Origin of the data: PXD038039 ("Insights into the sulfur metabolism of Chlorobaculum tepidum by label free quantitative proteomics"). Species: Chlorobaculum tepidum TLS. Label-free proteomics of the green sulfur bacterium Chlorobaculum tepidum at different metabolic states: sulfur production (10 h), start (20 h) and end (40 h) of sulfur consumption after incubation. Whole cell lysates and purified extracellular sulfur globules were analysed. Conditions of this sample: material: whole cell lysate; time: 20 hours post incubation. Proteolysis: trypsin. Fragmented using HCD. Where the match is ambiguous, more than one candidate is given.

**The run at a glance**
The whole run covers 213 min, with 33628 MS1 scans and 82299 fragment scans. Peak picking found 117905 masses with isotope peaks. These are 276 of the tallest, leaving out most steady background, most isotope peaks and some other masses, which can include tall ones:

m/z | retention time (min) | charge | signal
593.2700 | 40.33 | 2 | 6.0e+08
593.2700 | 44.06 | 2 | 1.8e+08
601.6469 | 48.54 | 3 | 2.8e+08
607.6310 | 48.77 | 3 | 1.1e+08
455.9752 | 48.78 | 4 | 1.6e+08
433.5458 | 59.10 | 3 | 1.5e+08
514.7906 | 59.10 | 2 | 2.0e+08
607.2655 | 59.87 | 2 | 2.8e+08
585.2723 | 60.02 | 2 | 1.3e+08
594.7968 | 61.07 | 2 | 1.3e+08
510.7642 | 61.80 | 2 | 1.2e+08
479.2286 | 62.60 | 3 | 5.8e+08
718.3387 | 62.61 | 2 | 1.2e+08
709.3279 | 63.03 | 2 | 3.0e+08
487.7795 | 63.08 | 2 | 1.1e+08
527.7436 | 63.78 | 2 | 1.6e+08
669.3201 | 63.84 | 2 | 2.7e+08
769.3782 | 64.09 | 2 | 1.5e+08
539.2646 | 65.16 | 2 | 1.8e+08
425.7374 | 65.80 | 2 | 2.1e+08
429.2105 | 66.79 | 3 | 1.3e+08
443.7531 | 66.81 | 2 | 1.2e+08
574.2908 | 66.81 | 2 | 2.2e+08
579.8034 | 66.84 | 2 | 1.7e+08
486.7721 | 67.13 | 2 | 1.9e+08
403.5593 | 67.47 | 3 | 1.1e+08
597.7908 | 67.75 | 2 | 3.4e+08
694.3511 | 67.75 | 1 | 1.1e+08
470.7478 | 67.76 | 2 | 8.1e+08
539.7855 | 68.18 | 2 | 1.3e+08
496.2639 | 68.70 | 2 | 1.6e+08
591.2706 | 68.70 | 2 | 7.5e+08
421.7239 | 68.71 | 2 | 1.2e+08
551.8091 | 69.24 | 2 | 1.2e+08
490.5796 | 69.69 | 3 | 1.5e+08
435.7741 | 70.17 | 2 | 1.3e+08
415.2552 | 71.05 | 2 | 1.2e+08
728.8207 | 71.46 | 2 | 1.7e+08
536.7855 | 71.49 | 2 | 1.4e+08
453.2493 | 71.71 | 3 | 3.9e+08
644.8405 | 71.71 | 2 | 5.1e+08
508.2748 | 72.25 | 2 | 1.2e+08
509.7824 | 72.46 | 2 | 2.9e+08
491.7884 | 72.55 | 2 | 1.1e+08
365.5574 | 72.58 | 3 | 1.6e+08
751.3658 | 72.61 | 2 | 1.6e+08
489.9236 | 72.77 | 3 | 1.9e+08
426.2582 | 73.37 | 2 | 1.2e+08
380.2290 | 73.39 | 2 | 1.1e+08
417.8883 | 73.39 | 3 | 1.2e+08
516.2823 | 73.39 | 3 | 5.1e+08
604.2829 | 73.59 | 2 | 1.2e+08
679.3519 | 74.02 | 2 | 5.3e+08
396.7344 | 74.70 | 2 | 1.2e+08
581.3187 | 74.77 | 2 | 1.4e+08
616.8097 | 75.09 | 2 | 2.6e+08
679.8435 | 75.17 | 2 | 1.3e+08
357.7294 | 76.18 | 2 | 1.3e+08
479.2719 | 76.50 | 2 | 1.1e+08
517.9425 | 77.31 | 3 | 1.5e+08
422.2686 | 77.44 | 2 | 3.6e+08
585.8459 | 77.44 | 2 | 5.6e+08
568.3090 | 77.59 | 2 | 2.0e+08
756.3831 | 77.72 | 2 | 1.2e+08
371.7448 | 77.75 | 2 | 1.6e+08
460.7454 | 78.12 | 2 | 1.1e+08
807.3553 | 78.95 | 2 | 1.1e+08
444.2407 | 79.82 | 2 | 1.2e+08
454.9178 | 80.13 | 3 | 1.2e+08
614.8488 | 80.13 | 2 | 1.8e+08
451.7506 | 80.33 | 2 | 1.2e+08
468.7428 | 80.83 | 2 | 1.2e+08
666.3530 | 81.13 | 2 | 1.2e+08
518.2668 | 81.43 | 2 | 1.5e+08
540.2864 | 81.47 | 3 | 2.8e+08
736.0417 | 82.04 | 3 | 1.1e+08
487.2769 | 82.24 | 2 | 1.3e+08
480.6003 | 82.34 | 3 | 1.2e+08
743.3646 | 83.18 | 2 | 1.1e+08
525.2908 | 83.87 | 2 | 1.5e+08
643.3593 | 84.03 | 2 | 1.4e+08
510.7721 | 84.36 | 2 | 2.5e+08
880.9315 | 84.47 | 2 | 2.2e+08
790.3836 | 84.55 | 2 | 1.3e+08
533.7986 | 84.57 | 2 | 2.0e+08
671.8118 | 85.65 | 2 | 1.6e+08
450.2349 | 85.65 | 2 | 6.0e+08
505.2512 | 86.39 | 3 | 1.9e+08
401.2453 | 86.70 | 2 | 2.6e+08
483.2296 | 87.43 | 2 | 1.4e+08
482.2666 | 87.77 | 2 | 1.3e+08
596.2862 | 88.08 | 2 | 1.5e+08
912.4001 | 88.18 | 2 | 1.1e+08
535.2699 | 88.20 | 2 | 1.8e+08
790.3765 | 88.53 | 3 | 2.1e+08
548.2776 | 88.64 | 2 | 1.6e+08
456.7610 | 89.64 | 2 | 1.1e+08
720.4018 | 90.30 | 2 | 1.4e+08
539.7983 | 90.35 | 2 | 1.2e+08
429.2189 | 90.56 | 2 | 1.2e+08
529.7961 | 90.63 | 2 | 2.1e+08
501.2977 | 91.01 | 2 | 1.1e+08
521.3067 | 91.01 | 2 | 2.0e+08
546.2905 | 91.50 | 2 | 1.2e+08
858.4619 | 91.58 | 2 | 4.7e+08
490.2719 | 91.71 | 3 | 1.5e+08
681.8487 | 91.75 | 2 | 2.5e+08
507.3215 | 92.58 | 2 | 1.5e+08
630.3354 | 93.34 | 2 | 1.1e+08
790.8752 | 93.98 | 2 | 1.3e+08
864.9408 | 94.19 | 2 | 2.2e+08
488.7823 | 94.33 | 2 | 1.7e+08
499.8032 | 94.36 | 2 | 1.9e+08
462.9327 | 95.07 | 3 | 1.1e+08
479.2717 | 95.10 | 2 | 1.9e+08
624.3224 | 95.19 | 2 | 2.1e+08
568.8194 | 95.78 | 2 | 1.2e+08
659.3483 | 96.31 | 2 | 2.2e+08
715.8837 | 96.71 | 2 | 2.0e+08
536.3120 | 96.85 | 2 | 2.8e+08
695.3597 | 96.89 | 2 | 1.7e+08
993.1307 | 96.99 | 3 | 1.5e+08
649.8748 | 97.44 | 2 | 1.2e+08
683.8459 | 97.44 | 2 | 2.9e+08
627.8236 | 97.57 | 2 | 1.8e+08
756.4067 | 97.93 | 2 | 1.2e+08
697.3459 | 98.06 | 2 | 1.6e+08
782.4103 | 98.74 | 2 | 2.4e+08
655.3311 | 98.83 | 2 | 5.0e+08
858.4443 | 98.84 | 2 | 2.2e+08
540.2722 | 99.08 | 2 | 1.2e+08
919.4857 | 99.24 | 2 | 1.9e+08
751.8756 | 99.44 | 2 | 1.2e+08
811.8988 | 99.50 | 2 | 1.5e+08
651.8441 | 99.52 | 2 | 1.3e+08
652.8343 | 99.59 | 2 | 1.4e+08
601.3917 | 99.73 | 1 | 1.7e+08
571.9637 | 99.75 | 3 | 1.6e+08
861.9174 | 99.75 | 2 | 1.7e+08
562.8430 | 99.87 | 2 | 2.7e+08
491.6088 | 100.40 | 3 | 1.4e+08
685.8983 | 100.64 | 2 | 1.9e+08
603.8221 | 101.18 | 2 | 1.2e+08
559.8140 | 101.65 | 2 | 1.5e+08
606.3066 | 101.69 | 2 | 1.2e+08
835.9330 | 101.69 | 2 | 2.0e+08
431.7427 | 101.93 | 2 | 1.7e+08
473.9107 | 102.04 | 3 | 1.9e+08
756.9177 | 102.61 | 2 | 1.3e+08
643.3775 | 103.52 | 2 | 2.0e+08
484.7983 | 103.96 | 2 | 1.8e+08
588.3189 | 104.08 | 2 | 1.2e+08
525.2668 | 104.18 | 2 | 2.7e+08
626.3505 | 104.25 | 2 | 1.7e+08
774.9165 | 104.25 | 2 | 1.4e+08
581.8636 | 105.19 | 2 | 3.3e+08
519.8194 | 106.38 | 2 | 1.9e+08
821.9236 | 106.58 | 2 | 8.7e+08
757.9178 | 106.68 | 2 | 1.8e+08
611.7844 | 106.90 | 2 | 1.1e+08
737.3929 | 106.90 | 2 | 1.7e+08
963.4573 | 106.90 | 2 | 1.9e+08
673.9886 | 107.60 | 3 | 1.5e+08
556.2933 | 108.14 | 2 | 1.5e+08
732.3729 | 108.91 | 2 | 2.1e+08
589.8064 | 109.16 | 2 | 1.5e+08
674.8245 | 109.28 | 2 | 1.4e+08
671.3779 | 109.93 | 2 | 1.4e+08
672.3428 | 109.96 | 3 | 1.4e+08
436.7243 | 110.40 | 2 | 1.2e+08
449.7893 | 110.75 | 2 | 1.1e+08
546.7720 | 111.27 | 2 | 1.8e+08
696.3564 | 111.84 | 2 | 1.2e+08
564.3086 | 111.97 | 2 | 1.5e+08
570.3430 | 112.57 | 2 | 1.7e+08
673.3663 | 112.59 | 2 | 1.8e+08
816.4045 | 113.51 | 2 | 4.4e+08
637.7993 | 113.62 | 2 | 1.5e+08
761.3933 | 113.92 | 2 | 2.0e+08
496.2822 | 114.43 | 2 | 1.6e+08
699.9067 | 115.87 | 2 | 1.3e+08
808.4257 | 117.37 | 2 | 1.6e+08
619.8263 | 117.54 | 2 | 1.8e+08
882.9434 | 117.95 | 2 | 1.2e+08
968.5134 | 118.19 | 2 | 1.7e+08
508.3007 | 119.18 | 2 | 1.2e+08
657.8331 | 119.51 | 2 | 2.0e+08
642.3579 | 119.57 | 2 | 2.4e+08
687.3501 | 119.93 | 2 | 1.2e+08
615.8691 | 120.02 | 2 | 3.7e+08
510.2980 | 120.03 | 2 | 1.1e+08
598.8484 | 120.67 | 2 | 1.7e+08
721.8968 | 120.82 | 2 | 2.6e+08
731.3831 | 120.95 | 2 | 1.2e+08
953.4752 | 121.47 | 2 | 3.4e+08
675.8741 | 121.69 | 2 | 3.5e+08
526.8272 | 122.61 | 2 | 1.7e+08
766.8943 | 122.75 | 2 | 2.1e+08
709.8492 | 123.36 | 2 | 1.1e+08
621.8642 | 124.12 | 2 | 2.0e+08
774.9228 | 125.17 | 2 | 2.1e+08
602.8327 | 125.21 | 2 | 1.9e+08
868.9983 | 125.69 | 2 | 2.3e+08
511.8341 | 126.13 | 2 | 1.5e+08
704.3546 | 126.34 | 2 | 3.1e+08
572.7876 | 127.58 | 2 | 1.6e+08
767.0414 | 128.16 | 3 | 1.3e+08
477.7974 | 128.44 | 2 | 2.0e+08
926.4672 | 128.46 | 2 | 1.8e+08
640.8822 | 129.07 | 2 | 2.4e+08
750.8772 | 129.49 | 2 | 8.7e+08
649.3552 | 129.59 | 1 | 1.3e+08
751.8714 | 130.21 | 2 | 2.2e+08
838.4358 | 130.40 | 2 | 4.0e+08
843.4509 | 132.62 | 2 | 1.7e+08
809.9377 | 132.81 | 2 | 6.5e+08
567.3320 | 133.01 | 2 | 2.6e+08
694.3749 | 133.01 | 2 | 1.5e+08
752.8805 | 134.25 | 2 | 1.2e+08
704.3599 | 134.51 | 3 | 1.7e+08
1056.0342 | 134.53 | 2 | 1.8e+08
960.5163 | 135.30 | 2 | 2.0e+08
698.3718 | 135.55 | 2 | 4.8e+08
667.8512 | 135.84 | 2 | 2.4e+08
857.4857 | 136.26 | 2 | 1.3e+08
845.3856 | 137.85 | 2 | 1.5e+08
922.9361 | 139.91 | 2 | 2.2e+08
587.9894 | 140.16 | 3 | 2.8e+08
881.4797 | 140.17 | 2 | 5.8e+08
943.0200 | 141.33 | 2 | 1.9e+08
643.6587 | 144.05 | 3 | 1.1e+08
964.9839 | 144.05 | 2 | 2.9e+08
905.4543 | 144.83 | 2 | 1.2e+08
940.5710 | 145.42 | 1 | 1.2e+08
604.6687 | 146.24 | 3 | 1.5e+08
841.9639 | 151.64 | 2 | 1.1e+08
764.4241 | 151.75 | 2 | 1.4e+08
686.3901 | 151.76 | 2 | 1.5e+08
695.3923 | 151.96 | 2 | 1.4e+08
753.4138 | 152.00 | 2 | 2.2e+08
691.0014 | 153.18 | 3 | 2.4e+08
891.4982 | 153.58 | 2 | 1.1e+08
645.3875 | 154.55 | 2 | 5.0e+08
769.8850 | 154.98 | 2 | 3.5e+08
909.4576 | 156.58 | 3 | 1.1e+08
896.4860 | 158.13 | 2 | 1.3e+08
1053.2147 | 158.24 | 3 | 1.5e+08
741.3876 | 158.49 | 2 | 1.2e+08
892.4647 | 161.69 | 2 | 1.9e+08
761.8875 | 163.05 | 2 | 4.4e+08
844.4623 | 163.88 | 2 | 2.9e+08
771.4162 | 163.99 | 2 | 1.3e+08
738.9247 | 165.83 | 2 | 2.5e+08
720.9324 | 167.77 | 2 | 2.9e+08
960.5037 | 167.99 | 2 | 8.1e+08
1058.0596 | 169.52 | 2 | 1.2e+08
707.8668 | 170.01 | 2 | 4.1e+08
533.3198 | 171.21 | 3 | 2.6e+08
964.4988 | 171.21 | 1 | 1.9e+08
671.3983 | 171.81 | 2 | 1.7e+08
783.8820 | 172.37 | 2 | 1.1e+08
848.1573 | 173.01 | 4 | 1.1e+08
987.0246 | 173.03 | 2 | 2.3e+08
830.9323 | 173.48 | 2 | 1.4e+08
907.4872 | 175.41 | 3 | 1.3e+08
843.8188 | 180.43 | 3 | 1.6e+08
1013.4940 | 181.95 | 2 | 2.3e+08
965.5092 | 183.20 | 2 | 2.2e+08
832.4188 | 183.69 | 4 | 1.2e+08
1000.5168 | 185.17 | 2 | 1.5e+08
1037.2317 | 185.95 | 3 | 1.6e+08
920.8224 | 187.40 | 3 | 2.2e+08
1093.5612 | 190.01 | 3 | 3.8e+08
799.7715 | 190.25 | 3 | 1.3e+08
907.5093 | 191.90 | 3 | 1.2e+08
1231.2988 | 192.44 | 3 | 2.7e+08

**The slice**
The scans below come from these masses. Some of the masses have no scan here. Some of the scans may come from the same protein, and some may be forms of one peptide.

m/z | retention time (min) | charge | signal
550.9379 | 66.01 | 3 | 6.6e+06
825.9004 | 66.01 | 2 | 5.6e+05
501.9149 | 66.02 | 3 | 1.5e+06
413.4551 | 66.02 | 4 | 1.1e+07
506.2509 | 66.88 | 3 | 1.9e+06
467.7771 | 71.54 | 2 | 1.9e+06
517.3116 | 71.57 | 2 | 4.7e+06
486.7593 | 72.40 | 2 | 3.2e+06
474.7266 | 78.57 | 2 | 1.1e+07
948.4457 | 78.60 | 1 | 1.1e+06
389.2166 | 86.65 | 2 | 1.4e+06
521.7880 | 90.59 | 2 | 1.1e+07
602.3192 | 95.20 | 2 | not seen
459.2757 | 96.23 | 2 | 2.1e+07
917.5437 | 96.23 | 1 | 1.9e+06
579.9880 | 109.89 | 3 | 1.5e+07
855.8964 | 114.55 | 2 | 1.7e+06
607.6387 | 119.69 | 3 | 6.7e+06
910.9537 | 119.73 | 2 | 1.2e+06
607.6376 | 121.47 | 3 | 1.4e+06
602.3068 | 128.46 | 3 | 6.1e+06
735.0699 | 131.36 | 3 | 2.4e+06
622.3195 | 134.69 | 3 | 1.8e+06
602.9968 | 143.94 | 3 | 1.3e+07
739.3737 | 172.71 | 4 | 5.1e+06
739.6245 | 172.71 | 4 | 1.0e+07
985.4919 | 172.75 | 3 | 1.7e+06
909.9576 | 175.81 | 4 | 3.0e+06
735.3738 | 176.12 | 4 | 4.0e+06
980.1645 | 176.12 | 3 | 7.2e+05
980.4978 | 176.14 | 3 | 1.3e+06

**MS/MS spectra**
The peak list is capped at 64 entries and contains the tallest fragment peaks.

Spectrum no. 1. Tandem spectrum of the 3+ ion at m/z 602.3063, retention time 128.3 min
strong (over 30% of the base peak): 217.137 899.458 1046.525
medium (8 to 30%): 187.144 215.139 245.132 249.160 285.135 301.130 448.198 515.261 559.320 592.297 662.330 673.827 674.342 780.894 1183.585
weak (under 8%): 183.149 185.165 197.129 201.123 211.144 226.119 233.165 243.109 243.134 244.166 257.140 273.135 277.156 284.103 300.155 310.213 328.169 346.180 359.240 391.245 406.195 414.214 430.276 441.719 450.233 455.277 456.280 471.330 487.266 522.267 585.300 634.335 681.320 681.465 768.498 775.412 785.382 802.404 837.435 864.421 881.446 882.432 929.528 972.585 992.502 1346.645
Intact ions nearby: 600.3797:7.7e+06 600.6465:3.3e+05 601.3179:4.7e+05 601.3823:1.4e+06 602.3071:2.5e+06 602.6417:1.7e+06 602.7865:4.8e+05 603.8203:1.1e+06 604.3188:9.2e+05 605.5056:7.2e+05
Call: MLTIYHFPQDEAALR (99%)
Labelled peaks:
y8 899.458
a2 217.137
y9 1046.525
internal YH 301.130
y13++ 780.894
y5 559.320
y10 1183.585
y6 674.342
internal LT-CO 187.144
b2 245.132
internal TIYH 515.261
internal YHF 448.198
y10++ 592.297
internal HF 285.135
internal LT 215.139
y11++ 673.827
y8++ 450.233
internal HF-CO 257.140
y4 430.276
internal IYH 414.214
y11 1346.645
y7 802.404
internal YH-CO 273.135
y7-NH3 785.382
internal LT-H2O 197.129
y14++ 837.435
b3 346.180
internal PQ 226.119
y8-NH3 882.432
b3-H2O 328.169
y8-NH3++ 441.719
y3 359.240
y8-H2O 881.446
Probable co-eluting peptide: YLGEIEEGFSPLPVKK, charge 3, m/z 602.66; its peaks: b2 277.156, y4 471.330, y6 681.465, y7 768.498, y9 972.585

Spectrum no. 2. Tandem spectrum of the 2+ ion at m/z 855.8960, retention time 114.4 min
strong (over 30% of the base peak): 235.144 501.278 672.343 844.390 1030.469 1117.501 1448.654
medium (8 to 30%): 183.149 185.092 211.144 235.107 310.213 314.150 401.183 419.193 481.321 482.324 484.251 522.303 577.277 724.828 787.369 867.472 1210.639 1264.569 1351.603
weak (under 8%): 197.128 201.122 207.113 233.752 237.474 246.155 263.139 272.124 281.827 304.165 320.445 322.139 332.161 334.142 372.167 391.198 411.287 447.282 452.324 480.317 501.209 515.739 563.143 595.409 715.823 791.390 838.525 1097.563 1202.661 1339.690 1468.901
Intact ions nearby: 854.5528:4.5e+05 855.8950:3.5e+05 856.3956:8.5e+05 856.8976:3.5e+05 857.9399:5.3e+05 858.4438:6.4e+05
Call: YVPSFSWGDGNPGTAR (99%)
Labelled peaks:
y9 844.390
y7 672.343
y11 1117.501
y10 1030.469
y14 1448.654
y5 501.278
a2 235.144
internal PS 185.092
y12 1264.569
y13 1351.603
internal PSF-H2O 314.150
y8 787.369
y14++ 724.828
internal PSFS 419.193
y5-NH3 484.251
internal SF 235.107
internal PSF 332.161
internal SF-CO 207.113
internal SFS 322.139
y2 246.155
y14-H2O++ 715.823
b2 263.139
y10++ 515.739
internal VP 197.128

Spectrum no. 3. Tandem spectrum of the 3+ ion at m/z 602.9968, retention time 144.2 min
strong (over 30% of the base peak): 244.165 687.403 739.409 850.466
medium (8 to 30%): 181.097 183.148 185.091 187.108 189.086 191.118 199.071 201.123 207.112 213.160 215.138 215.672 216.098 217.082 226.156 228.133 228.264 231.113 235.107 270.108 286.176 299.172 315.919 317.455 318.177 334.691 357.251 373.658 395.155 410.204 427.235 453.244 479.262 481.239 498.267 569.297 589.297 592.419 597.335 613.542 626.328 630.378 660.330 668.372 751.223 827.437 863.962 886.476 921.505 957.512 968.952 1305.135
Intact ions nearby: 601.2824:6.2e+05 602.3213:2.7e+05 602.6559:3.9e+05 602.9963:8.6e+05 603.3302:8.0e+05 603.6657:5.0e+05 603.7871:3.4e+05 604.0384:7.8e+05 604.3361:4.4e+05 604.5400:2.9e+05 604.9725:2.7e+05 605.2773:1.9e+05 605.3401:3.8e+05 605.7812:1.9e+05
Call: LGGAQAVAAFAYGTATIPK (99%)
Labelled peaks:
y2 244.165
b9 739.409
y7 687.403
y8 850.466
b10 886.476
b6 498.267
b8 668.372
b7 597.335
y9 921.505
y6 630.378
internal ATI 286.176
b4 299.172
b5-NH3 410.204
b11 957.512
y2-H2O 226.156
internal AY-CO 207.112
b3 228.133
b6-NH3 481.239
internal TI 215.138
y3 357.251
internal AY 235.107

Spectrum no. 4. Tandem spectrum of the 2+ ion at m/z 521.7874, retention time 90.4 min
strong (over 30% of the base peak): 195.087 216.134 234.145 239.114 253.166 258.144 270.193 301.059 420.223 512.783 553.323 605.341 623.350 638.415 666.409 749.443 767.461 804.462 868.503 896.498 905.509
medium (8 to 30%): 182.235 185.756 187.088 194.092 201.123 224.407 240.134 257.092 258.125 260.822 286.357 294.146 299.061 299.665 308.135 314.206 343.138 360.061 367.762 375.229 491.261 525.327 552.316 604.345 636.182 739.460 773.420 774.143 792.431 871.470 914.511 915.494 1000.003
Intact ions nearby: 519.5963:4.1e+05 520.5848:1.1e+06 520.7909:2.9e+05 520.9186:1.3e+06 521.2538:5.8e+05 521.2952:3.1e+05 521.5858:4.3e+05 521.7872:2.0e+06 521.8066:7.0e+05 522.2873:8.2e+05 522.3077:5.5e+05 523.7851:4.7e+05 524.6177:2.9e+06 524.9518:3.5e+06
Call: HTSIIAWSK (99%)
Labelled peaks:
y2 234.145
precursor-H2O++ 512.783
b2 239.114
b6-H2O 605.341
b6 623.350
y7 804.462
y8 905.509
y3 420.223
y2-H2O 216.134
y4 491.261
b5 552.316
y5 604.345
internal SII 314.206
b3-H2O 308.135

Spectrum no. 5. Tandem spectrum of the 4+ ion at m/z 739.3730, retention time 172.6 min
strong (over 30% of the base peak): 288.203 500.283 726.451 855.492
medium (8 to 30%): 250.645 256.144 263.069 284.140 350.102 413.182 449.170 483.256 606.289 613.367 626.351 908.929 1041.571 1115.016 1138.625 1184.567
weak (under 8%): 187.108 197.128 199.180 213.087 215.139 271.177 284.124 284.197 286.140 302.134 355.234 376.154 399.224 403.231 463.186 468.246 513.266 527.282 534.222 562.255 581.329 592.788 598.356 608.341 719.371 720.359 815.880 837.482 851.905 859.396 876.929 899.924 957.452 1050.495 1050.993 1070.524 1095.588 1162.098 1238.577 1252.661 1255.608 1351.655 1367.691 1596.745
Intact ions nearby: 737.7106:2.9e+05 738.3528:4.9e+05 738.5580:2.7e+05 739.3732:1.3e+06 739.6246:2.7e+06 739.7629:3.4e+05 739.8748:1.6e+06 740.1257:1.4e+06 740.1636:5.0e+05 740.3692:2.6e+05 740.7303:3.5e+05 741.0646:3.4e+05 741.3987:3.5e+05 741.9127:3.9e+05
Call: VSDM[Oxidation]IAPEHLELHVDNPWEILPDLR (99%)
Labelled peaks:
y2 288.203
y4 500.283
y7 855.492
y6 726.451
y5 613.367
b16++ 908.929
y8 1041.571
internal PW 284.140
b16+++ 606.289
internal PW-CO 256.144
internal PWE 413.182
internal SDM[Oxidation] 350.102
internal DM[Oxidation] 263.069
y4++ 250.645
y4-NH3 483.256
b4 449.170
b19++ 1115.016
y9 1138.625
b2 187.108
b18++ isotope 1050.993
b3 302.134
y7-H2O 837.482
b17++ 957.452
internal DM[Oxidation]I 376.154
internal PD 213.087
b12 1351.655
y3 403.231
y11 1367.691
b15++ 851.905
b18++ 1050.495
internal PEHLEL 719.371
b3-H2O 284.124
b5 562.255
b16-H2O++ 899.924
b11 1238.577
y10 1252.661
internal SDM[Oxidation]I 463.186
y2-NH3 271.177

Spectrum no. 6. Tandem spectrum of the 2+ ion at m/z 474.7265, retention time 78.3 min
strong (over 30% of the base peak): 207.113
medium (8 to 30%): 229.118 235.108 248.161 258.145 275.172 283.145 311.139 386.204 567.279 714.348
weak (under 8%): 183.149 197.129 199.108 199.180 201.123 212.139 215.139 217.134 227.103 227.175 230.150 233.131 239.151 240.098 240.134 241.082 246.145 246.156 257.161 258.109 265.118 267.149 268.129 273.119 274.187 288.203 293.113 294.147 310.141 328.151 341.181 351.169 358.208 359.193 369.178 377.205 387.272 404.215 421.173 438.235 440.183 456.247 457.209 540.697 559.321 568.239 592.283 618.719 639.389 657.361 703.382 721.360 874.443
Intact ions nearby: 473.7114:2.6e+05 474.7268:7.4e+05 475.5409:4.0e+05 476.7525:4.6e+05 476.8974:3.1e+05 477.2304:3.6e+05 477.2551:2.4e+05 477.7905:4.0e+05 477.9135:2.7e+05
Call: SFFYEQK (98%)
Labelled peaks:
a2 207.113
y5 714.348
internal FY-CO 283.145
y4 567.279
y2-NH3 258.145
y3-H2O 386.204
y2 275.172
b2 235.108
internal FY 311.139
y2-H2O 257.161
internal FYE 440.183
y3 404.215
internal EQ-H2O 240.098
internal YE 293.113
internal EQ 258.109
internal YEQ 421.173
internal YE-CO 265.118
internal FYEQ 568.239

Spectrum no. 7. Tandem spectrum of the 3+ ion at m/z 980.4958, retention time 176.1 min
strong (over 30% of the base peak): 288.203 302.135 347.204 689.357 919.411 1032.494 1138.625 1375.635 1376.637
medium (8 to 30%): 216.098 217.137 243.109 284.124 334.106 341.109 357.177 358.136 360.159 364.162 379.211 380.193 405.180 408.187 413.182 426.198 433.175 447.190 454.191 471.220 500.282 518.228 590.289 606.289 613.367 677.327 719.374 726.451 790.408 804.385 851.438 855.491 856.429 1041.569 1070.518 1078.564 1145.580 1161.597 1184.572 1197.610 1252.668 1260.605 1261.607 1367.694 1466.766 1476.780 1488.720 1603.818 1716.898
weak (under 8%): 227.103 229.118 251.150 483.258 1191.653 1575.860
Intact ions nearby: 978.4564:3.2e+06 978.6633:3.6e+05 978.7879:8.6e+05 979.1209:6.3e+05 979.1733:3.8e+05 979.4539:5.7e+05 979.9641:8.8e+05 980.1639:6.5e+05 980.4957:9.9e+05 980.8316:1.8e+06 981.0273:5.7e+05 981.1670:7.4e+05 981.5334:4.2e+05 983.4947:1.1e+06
Call: VSDMIAPEHLELHVDNPWEILPDLR selected as M+1 (99%)
Labelled peaks:
y2 288.203
b3 302.135
y9 1138.625
y10 1252.668
y6 726.451
y11 1367.694
y4 500.282
b3-H2O 284.124
internal SDM 334.106
y7 855.491
y12 1466.766
internal VDNP 426.198
y13 1603.818
y8 1041.569
internal PEHLE 606.289
internal PEHLEL 719.374
y14 1716.898
y5 613.367
y19++ 1161.597
internal PEH 364.162
b4 433.175
a4 405.180
internal EHL 380.193
internal DMI 360.159
internal SDMI 447.190
internal PWE 413.182
y4-NH3 483.258

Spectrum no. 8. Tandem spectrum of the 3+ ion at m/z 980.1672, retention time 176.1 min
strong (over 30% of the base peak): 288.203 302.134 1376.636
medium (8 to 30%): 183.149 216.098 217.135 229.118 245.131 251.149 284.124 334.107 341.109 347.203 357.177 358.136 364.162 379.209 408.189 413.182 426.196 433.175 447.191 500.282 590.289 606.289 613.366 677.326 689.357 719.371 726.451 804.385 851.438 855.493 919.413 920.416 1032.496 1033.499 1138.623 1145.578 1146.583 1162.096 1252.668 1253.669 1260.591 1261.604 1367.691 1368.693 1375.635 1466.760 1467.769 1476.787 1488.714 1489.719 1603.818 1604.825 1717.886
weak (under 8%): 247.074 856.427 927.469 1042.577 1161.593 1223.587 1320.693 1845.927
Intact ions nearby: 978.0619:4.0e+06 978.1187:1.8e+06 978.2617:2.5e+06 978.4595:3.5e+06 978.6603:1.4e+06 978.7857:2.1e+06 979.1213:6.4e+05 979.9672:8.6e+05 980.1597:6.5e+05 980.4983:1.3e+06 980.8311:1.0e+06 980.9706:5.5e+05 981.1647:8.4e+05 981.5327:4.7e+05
Relative to scan 5, this peptide measures about 15.98 Da lighter. Recurring here: scan 5's y2, y4, y5, y6, y7, y9, y10 and y11.
Call: VSDMIAPEHLELHVDNPWEILPDLR (99%)
Labelled peaks:
y2 288.203
b3 302.134
y9 1138.623
y4 500.282
y11 isotope 1368.693
b3-H2O 284.124
y10 isotope 1253.669
internal SDM 334.107
b18-H2O++ 1033.499
y12 isotope 1467.769
y6 726.451
y7 855.493
y10 1252.668
y19++ isotope 1162.096
y12 1466.760
y13 isotope 1604.825
b4 433.175
y11 1367.691
internal PEHLE 606.289
y13 1603.818
internal PEHLEL 719.371
internal MI-CO 217.135
y5 613.366
internal SDMI 447.191
internal PEH 364.162
internal MI 245.131
internal HL 251.149
internal VDNP 426.196
internal PWE 413.182
internal DL 229.118
internal DM 247.074
y19++ 1161.593
Probable co-eluting peptide: TNVAVGVELQVPIFDGFR, charge 2, m/z 981.03; its peaks: b2 216.098, y3 379.209, y7 851.438, y11 1320.693, y13 1476.787

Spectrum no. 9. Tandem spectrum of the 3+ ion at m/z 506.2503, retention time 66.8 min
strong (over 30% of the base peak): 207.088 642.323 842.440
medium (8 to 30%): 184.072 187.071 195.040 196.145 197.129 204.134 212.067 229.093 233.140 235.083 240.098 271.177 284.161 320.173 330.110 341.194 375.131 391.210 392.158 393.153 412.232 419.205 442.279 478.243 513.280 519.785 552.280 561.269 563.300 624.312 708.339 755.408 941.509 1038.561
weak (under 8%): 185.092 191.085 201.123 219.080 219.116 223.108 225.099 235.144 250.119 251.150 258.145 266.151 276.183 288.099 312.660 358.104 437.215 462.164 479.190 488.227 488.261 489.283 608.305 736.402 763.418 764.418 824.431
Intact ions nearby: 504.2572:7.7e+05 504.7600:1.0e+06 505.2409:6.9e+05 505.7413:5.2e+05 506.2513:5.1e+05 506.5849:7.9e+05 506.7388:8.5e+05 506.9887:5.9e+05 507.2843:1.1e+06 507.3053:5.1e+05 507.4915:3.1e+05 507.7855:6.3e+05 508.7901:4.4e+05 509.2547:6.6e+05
Call: NNYSPVSIETAHGK (99%)
Labelled peaks:
y8 842.440
y6 642.323
y10++ 519.785
y5 513.280
b2 229.093
y3 341.194
y7 755.408
internal PV 197.129
y6-H2O 624.312
b2-NH3 212.067
y10 1038.561
y9 941.509
y2 204.134
y4 412.232
internal SPV 284.161
b3 392.158
y11++ 563.300
b3-NH3 375.131
y8-H2O 824.431
b4 479.190
b4-NH3 462.164
internal SP 185.092
internal SI 201.123
internal SPV-H2O 266.151
y6-H2O++ 312.660

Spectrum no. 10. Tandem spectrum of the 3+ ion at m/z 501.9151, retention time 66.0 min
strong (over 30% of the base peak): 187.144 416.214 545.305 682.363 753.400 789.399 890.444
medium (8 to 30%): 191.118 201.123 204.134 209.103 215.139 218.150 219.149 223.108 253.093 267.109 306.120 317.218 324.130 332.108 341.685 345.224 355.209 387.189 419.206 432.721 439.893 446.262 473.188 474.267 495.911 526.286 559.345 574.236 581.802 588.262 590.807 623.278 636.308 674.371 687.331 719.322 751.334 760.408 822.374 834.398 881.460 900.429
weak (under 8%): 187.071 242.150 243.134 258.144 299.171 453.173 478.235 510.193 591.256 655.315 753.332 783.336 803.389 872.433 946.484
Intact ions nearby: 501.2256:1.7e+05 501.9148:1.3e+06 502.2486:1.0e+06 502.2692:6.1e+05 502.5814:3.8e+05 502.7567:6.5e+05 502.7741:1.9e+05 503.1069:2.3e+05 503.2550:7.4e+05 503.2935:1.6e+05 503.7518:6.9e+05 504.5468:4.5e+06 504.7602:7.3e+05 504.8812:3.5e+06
Call: ADHEGLQAHAEAVR (99%)
Labelled peaks:
y5 545.305
y6 682.363
y7 753.400
y6++ 341.685
y4 474.267
y12+++ 439.893
b3 324.130
y11++ 590.807
b8 822.374
y10++ 526.286
b3-H2O 306.120
b7 751.334
y11-H2O++ 581.802
y3 345.224
y8 881.460
y8-NH3++ 432.721
b6 623.278
precursor-H2O+++ 495.911
b4 453.173
internal GLQ 299.171
y13+++ 478.235
b5 510.193
b2 187.071

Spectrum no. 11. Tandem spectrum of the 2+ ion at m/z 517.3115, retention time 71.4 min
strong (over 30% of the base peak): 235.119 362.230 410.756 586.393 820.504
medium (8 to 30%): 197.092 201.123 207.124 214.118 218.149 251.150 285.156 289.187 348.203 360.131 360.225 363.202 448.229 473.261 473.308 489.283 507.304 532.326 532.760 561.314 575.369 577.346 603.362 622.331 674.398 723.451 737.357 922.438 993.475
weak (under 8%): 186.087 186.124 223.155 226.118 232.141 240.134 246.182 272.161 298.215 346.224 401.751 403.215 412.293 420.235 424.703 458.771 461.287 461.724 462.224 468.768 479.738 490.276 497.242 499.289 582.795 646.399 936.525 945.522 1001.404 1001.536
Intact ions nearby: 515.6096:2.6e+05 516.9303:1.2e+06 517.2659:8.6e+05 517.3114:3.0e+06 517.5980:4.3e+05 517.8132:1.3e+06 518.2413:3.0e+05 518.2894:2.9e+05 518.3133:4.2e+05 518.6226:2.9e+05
Call: VNPHILAAAK (99%)
Labelled peaks:
y8++ 410.756
y7++ 362.230
y8 820.504
internal PH 235.119
y6 586.393
b2 214.118
y7 723.451
y5 473.308
internal PHILAA 603.362
y2-NH3 201.123
b2-NH3 197.092
b6 674.398
internal PHI 348.203
y2 218.149
y4 360.225
y3 289.187
internal PHILA 532.326
internal PH-CO 207.124
internal HI 251.150
b5 561.314
b4 448.229
internal HI-CO 223.155
a2 186.124
internal PHIL 461.287
y3-NH3 272.161
internal ILA 298.215
a4 420.235
a6 646.399
Probable co-eluting peptide: NGITVAAGQDDFKGR, charge 3, m/z 516.93; its peaks: y2 232.141, b3 285.156, y4 507.304, y5 622.331, y6 737.357, y8 922.438, y9 993.475

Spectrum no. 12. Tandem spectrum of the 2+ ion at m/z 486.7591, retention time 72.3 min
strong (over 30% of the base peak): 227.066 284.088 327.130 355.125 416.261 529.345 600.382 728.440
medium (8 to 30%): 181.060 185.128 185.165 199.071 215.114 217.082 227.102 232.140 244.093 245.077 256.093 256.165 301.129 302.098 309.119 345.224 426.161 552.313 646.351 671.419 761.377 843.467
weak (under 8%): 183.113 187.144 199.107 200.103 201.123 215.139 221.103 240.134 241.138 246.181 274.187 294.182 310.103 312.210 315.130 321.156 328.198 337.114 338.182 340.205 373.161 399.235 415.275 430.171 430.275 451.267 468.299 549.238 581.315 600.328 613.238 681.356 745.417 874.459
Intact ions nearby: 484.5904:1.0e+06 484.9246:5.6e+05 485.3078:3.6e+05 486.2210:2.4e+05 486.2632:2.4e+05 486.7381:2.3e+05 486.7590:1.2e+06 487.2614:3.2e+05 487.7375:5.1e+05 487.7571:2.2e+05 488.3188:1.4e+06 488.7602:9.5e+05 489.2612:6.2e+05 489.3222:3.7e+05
Call: EDGAALALGR (99%)
Labelled peaks:
y4 416.261
y6 600.382
y5 529.345
b4-H2O 355.125
y8 728.440
b3-H2O 284.088
b2-H2O 227.066
y3 345.224
b5-H2O 426.161
y2 232.140
y7 671.419
b3 302.098
a2 217.082
b2 245.077
y2-NH3 215.114
y9 843.467
internal AL 185.128
internal DGA 244.093
internal AAL 256.165
y3-NH3 328.198
internal DGAA 315.130
internal GAA 200.103
y4-NH3 399.235

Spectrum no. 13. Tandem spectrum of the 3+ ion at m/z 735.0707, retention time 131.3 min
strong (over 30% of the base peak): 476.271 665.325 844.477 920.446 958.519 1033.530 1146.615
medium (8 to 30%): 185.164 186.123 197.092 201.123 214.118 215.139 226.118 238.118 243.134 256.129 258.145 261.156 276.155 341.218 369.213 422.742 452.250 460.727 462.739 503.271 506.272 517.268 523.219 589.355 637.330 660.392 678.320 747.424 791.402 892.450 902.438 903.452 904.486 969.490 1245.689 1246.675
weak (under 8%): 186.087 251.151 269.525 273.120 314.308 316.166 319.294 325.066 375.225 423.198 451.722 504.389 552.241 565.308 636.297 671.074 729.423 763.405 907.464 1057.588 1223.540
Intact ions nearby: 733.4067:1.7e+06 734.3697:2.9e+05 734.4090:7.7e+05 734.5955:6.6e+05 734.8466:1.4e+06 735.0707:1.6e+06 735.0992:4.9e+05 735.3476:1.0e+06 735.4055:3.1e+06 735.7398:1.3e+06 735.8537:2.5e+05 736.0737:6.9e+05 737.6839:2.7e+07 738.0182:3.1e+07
Call: IEGEVHPSAILVNPSAITVEK (99%)
Labelled peaks:
b10 1033.530
y8 844.477
b11 1146.615
b9 920.446
y4 476.271
b6 665.325
y9 958.519
internal VN 214.118
a2 215.139
y8++ 422.742
b2 243.134
y7 747.424
y2-H2O 258.145
b12 1245.689
internal PSA 256.129
a6 637.330
y2 276.155
internal PSA-H2O 238.118
b9++ 460.727
b9-H2O 902.438
internal PSAI 369.213
y6 660.392
y5 589.355
a9 892.450
internal VN-CO 186.123
b10++ 517.268
internal TV 201.123
y10 1057.588
y3 375.225
b9-H2O++ 451.722
b15-H2O++ 763.405
internal GEVH 423.198

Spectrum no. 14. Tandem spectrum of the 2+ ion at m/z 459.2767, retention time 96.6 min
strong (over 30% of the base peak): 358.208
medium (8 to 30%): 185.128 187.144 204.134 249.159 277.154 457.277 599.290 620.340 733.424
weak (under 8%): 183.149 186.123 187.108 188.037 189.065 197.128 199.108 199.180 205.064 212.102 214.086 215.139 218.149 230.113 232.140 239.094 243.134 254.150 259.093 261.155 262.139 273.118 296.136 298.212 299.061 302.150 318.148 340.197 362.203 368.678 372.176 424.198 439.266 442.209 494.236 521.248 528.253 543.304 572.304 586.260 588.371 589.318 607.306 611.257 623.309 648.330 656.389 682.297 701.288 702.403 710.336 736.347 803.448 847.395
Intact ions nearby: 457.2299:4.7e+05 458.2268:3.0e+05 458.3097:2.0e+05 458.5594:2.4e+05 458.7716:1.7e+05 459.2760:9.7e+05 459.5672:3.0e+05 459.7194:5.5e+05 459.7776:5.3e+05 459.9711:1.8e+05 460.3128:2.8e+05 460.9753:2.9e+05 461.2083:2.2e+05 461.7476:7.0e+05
Call: ALLYVPGGK (99%)
Labelled peaks:
y4 358.208
b2 185.128
y5 457.277
y6 620.340
y7 733.424
internal LY 277.154
internal LY-CO 249.159
y2 204.134
y3 261.155
y4-H2O 340.197
y2-H2O 186.123
internal PGG 212.102
internal VP 197.128
b3 298.212
internal VPG 254.150
y2-NH3 187.108

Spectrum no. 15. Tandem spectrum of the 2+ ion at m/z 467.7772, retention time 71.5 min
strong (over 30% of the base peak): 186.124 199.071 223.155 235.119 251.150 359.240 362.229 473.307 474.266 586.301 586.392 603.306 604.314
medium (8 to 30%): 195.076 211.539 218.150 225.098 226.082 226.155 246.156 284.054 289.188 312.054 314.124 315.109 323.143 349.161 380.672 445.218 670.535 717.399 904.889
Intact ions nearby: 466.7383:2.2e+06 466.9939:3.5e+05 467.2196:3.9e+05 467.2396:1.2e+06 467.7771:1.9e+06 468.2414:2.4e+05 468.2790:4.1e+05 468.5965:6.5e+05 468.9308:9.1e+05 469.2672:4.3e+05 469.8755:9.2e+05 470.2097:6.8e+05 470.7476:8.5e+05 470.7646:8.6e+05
Against scan 11, this peptide measures about 99.07 Da lighter. The two peak together, so the shorter may have broken off the longer in the ion source. Shared peaks include that scan's y2, y3, y5, y6 and y7++. Shifted by that mass: that scan's b4 to 349.161 (b3 here).
Call: NPHILAAAK (99%)
Labelled peaks:
y7++ 362.229
y5 473.307
y6 586.392
b7 717.399
b4-NH3 445.218
b2-NH3 195.076
y2 218.150
b3 349.161
y3 289.188

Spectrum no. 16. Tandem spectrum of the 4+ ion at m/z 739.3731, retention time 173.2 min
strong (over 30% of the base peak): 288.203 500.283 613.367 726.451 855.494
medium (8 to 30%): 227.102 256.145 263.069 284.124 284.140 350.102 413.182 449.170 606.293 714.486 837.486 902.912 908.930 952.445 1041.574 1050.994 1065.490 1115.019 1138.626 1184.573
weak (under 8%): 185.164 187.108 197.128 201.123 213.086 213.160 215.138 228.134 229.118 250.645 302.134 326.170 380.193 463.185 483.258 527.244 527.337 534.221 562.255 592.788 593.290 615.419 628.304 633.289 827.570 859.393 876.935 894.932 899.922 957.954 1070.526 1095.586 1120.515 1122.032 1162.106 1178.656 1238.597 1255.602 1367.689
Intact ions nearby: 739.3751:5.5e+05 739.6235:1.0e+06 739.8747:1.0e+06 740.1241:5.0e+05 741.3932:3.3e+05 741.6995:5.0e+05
Same precursor as scan 5. Recurring here: that scan's y4, y4++, y5, y6, y7, y8, y9 and y11.
Call: VSDM[Oxidation]IAPEHLELHVDNPWEILPDLR (99%)
Labelled peaks:
y2 288.203
y7 855.494
y4 500.283
y6 726.451
y5 613.367
b16++ 908.930
y8 1041.574
internal PWE 413.182
internal SDM[Oxidation] 350.102
internal PW 284.140
internal PW-CO 256.145
internal DM[Oxidation] 263.069
b16+++ 606.293
b4 449.170
internal PE 227.102
y9 1138.626
b19++ 1115.019
y7-H2O 837.486
b3-H2O 284.124
y4-NH3 483.258
b2 187.108
b3 302.134
y4++ 250.645
b8 859.393
internal PD 213.086
internal DL-CO 201.123
internal DL 229.118
b16-H2O++ 899.922
b5 562.255
internal SDM[Oxidation]I 463.185
b6 633.289
internal EHL 380.193
internal LPD 326.170
y11 1367.689

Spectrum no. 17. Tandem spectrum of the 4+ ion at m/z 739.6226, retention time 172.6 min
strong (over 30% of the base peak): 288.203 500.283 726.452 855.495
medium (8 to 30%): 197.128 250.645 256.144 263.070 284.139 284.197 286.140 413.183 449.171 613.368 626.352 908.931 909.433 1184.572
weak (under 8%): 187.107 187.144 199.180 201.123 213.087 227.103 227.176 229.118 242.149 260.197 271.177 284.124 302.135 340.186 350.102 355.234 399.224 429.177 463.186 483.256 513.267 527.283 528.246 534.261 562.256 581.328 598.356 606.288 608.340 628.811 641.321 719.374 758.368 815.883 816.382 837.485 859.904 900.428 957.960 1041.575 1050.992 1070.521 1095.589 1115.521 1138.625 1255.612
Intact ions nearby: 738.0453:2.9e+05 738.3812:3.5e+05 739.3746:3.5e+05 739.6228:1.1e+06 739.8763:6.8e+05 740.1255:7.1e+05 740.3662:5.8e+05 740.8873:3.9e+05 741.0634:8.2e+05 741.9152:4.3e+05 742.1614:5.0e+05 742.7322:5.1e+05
Call: VSDM[Oxidation]IAPEHLELHVDNPWEILPDLR selected as M+1 (60%) / VSDM[Oxidation]IAPEHLELHVDN[Deamidated]PWEILPDLR (25%)
Either deamidation, or the instrument picked a heavier isotope.
Labelled peaks (first sequence):
y2 288.203
y4 500.283
y7 855.495
y6 726.452
y5 613.368
b16++ isotope 909.433
b16++ 908.931
internal DM[Oxidation] 263.070
internal PW 284.139
y4++ 250.645
internal PW-CO 256.144
b4 449.171
internal PWE 413.183
y9 1138.625
internal SDM[Oxidation] 350.102
b2 187.107
y8 1041.575
b16+++ 606.288
b3 302.135
a5 534.261
y7-H2O 837.485
internal DL-CO 201.123
internal DL 229.118
internal SDM[Oxidation]I 463.186
internal PD 213.087
y4-NH3 483.256
y2-NH3 271.177
internal IL 227.176
internal IL-CO 199.180
internal PE 227.103
internal PEHLEL 719.374
b5 562.256
b3-H2O 284.124

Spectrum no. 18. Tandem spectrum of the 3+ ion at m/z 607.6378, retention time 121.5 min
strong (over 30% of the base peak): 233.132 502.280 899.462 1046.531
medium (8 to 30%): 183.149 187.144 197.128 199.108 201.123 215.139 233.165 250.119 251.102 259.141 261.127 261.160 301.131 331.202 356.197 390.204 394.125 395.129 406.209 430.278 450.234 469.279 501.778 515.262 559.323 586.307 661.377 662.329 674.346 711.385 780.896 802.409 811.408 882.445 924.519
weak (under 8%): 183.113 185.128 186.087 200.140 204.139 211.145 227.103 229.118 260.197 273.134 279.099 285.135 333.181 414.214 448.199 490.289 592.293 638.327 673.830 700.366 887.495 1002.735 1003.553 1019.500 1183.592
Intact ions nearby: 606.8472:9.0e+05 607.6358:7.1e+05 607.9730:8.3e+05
Compared with scan 1, the neutral mass is about 15.99 Da heavier. Shared peaks include that scan's y7, y8, y8++, y9, y10, y10++, y11++ and y13++. Moved by the same mass: scan 1's b2 to 261.127.
Call: M[Oxidation]LTIYHFPQDEAALR (99%)
Labelled peaks:
y8 899.462
a2 233.132
y9 1046.531
y6 674.346
y4 430.278
y5 559.323
b2 261.127
y7 802.409
internal YH 301.131
b2-CH4SO 197.128
y8++ 450.234
y13++ 780.896
internal LT 215.139
b6-CH4SO 711.385
internal LT-CO 187.144
internal TIYH 515.262
precursor-CH4SO+++ 586.307
internal HF 285.135
internal YHF 448.199
y11++ 673.830
y10++ 592.293
b8 1019.500
internal IYH 414.214
internal YH-CO 273.134
y10 1183.592
internal AL 185.128
b5 638.327

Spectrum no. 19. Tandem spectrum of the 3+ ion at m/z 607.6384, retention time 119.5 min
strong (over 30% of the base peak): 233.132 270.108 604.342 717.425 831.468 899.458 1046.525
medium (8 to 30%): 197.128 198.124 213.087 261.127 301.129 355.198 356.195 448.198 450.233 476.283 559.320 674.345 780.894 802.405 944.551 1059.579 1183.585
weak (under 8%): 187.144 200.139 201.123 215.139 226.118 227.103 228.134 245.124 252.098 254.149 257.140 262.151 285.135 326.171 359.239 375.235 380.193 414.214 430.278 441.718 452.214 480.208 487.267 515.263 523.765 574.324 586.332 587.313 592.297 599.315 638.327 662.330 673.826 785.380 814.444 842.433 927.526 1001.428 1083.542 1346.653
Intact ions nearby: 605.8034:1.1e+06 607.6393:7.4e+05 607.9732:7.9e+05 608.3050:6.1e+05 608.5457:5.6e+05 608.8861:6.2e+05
The same precursor as scan 18, but 2 min earlier. Shared peaks include scan 18's y7, y8, y8++, y9, y10, y10++, y11++ and y13++.
Call: M[Oxidation]LTIYHFPQDEAALR (99%)
Labelled peaks:
y8 899.458
a2 233.132
y9 1046.525
y8++ 450.233
y6 674.345
y5 559.320
y7 802.405
internal YHF 448.198
b2 261.127
y10 1183.585
b2-CH4SO 197.128
y13++ 780.894
internal TIYH 515.263
y4 430.278
y10++ 592.297
y7-NH3 785.380
b5-CH4SO 574.324
y11++ 673.826
internal IYH 414.214
y3 359.239
y11 1346.653
y9++ 523.765
b5 638.327
y8-NH3++ 441.718

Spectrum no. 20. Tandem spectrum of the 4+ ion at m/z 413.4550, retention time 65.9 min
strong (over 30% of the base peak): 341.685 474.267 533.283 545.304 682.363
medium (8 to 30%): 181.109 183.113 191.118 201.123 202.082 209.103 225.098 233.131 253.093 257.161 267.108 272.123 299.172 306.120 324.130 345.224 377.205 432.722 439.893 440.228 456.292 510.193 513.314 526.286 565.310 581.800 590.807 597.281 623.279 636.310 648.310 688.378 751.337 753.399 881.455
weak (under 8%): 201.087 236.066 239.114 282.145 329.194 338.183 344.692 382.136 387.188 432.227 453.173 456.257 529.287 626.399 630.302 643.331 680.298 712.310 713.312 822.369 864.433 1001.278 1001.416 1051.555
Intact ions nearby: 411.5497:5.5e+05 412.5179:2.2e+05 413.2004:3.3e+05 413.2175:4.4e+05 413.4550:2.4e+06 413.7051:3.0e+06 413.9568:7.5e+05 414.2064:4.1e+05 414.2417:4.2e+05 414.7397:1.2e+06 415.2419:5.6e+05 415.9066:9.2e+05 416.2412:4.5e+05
Compared with scan 10, the neutral mass is about 147.07 Da heavier. The two peak together, so the shorter may have broken off the longer in the ion source. Shared peaks include scan 10's y5, y6, y6++, y7, y8, y10++, y11++ and y12+++.
Call: FADHEGLQAHAEAVR (99%)
Labelled peaks:
y5 545.304
y6 682.363
y6++ 341.685
y4 474.267
internal ADH 324.130
y7 753.399
internal DH 253.093
y3 345.224
y12+++ isotope 440.228
internal HE 267.108
y10++ 526.286
y12+++ 439.893
y8 881.455
a2 191.118
y2-NH3 257.161
internal DH-CO 225.098
y8-NH3++ 432.722
internal AH 209.103
internal GLQ 299.172
internal AEA 272.123
y7++ 377.205
y11++ 590.807
y11-H2O++ 581.800
internal AH-CO 181.109
y8-H2O++ 432.227
internal ADHE 453.173
y8-NH3 864.433
internal HE-CO 239.114
internal DHE 382.136
internal AE 201.087
y4-H2O 456.257
y10 1051.555

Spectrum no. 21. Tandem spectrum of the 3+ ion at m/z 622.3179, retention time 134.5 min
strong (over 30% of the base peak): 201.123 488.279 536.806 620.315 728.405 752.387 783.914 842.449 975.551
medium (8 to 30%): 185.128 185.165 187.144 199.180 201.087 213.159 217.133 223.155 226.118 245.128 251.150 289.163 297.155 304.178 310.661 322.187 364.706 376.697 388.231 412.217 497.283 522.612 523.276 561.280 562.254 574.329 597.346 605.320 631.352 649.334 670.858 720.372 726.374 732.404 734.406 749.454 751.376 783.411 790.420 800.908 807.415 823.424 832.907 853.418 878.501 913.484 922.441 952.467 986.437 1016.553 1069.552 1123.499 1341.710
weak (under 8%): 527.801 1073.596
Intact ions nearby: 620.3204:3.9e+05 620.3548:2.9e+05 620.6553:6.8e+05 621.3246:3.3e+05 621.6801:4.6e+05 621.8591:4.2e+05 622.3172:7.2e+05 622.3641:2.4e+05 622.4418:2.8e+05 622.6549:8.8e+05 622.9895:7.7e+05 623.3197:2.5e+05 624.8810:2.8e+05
Call: HIAPWFAEANPGSVVNR (99%)
Labelled peaks:
y7 728.405
b6 752.387
y8 842.449
b5 605.320
y6 631.352
y7++ 364.706
b7 823.424
b7++ 412.217
b3 322.187
y5 574.329
b6++ 376.697
b2 251.150
y3 388.231
a2 223.155
b8 952.467
y9 913.484
y2 289.163
b3-H2O 304.178

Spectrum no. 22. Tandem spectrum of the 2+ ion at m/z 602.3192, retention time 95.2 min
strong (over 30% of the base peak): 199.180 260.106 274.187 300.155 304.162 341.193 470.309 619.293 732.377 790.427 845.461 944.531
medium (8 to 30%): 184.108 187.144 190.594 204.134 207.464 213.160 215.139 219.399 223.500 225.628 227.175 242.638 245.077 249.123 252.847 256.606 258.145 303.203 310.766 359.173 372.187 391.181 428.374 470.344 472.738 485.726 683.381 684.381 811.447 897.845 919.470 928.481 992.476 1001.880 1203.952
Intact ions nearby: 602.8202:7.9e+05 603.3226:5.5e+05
Call: MQVIIVEDEK (99%)
Labelled peaks:
b2 260.106
y8 944.531
y7 845.461
y6 732.377
y5 619.293
b3 359.173
y3 391.181
b8 928.481
y2-H2O 258.145

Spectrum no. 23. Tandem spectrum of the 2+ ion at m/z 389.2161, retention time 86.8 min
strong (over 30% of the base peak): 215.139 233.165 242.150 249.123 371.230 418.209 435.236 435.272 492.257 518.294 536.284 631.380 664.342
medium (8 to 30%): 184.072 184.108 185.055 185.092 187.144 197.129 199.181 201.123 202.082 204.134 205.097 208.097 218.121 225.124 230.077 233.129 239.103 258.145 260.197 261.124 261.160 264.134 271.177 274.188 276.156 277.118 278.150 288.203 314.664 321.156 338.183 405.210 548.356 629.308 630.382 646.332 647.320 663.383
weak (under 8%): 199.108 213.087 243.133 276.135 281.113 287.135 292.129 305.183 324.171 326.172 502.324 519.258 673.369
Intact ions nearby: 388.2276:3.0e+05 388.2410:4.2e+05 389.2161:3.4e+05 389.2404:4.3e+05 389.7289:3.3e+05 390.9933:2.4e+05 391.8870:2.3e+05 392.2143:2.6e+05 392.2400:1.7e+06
Call: LAGTM[Oxidation]LR (90%)
Labelled peaks:
y4 536.284
y3 435.236
b3 242.150
y3-NH3 418.209
y6 664.342
y2 288.203
y6-NH3 647.320
y6-H2O 646.332
y2-NH3 271.177
y4-NH3 519.258

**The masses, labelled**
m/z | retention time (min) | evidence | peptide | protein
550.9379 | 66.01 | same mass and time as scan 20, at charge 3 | FADHEGLQAHAEAVR | hisD
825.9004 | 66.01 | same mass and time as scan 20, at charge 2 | FADHEGLQAHAEAVR | hisD
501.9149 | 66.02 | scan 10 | ADHEGLQAHAEAVR | hisD
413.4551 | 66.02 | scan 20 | FADHEGLQAHAEAVR | hisD
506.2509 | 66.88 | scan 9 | NNYSPVSIETAHGK | Transferase (Q8KC60)
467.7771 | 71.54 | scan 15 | NPHILAAAK | hisD
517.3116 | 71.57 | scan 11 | VNPHILAAAK | hisD
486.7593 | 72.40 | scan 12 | EDGAALALGR | Transferase (Q8KC60)
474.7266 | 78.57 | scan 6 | SFFYEQK | hisD
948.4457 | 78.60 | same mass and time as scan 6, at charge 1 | SFFYEQK | hisD
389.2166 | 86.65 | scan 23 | LAGTM[Oxidation]LR | hisD
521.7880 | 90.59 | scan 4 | HTSIIAWSK | hisD
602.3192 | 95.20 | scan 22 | MQVIIVEDEK | Transferase (Q8KC60)
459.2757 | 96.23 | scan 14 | ALLYVPGGK | hisD
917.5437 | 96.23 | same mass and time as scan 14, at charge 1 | ALLYVPGGK | hisD
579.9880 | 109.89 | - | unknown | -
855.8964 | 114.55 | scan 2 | YVPSFSWGDGNPGTAR | Transferase (Q8KC60)
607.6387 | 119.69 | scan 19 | M[Oxidation]LTIYHFPQDEAALR | hisD
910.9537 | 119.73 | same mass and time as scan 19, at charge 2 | M[Oxidation]LTIYHFPQDEAALR | hisD
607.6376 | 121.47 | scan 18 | M[Oxidation]LTIYHFPQDEAALR | hisD
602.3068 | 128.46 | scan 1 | MLTIYHFPQDEAALR | hisD
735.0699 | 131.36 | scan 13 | IEGEVHPSAILVNPSAITVEK | Transferase (Q8KC60)
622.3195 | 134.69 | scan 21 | HIAPWFAEANPGSVVNR | Transferase (Q8KC60)
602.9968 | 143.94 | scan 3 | LGGAQAVAAFAYGTATIPK | hisD
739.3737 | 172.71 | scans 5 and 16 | VSDM[Oxidation]IAPEHLELHVDNPWEILPDLR | hisD
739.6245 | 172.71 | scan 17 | VSDM[Oxidation]IAPEHLELHVDNPWEILPDLR selected as M+1 (uncertain) | hisD, if the peptide is right
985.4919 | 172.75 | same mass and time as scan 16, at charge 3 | VSDM[Oxidation]IAPEHLELHVDNPWEILPDLR | hisD
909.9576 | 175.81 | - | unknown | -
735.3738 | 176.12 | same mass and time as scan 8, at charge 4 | VSDMIAPEHLELHVDNPWEILPDLR | hisD
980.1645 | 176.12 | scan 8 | VSDMIAPEHLELHVDNPWEILPDLR | hisD
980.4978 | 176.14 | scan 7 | VSDMIAPEHLELHVDNPWEILPDLR selected as M+1 | hisD

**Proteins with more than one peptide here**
- Scans 1, 3, 4, 5, 6, 7, 8, 10, 11, 14, 15, 16, 18, 19, 20 and 23: 11 peptides of Histidinol dehydrogenase (hisD, Q8KEY6). These scans cover residues 1-15, 102-108, 123-131, 165-174, 184-202, 285-291, 317-341, 387-395 and 408-422 of its 428 residues. Scan 17 may belong here too.
- Scans 2, 9, 12, 13, 21 and 22: 6 peptides of Transferase (CT1566, Q8KC60). These scans cover residues 1-10, 54-70, 167-197, 301-314 and 359-374 of its 409 residues.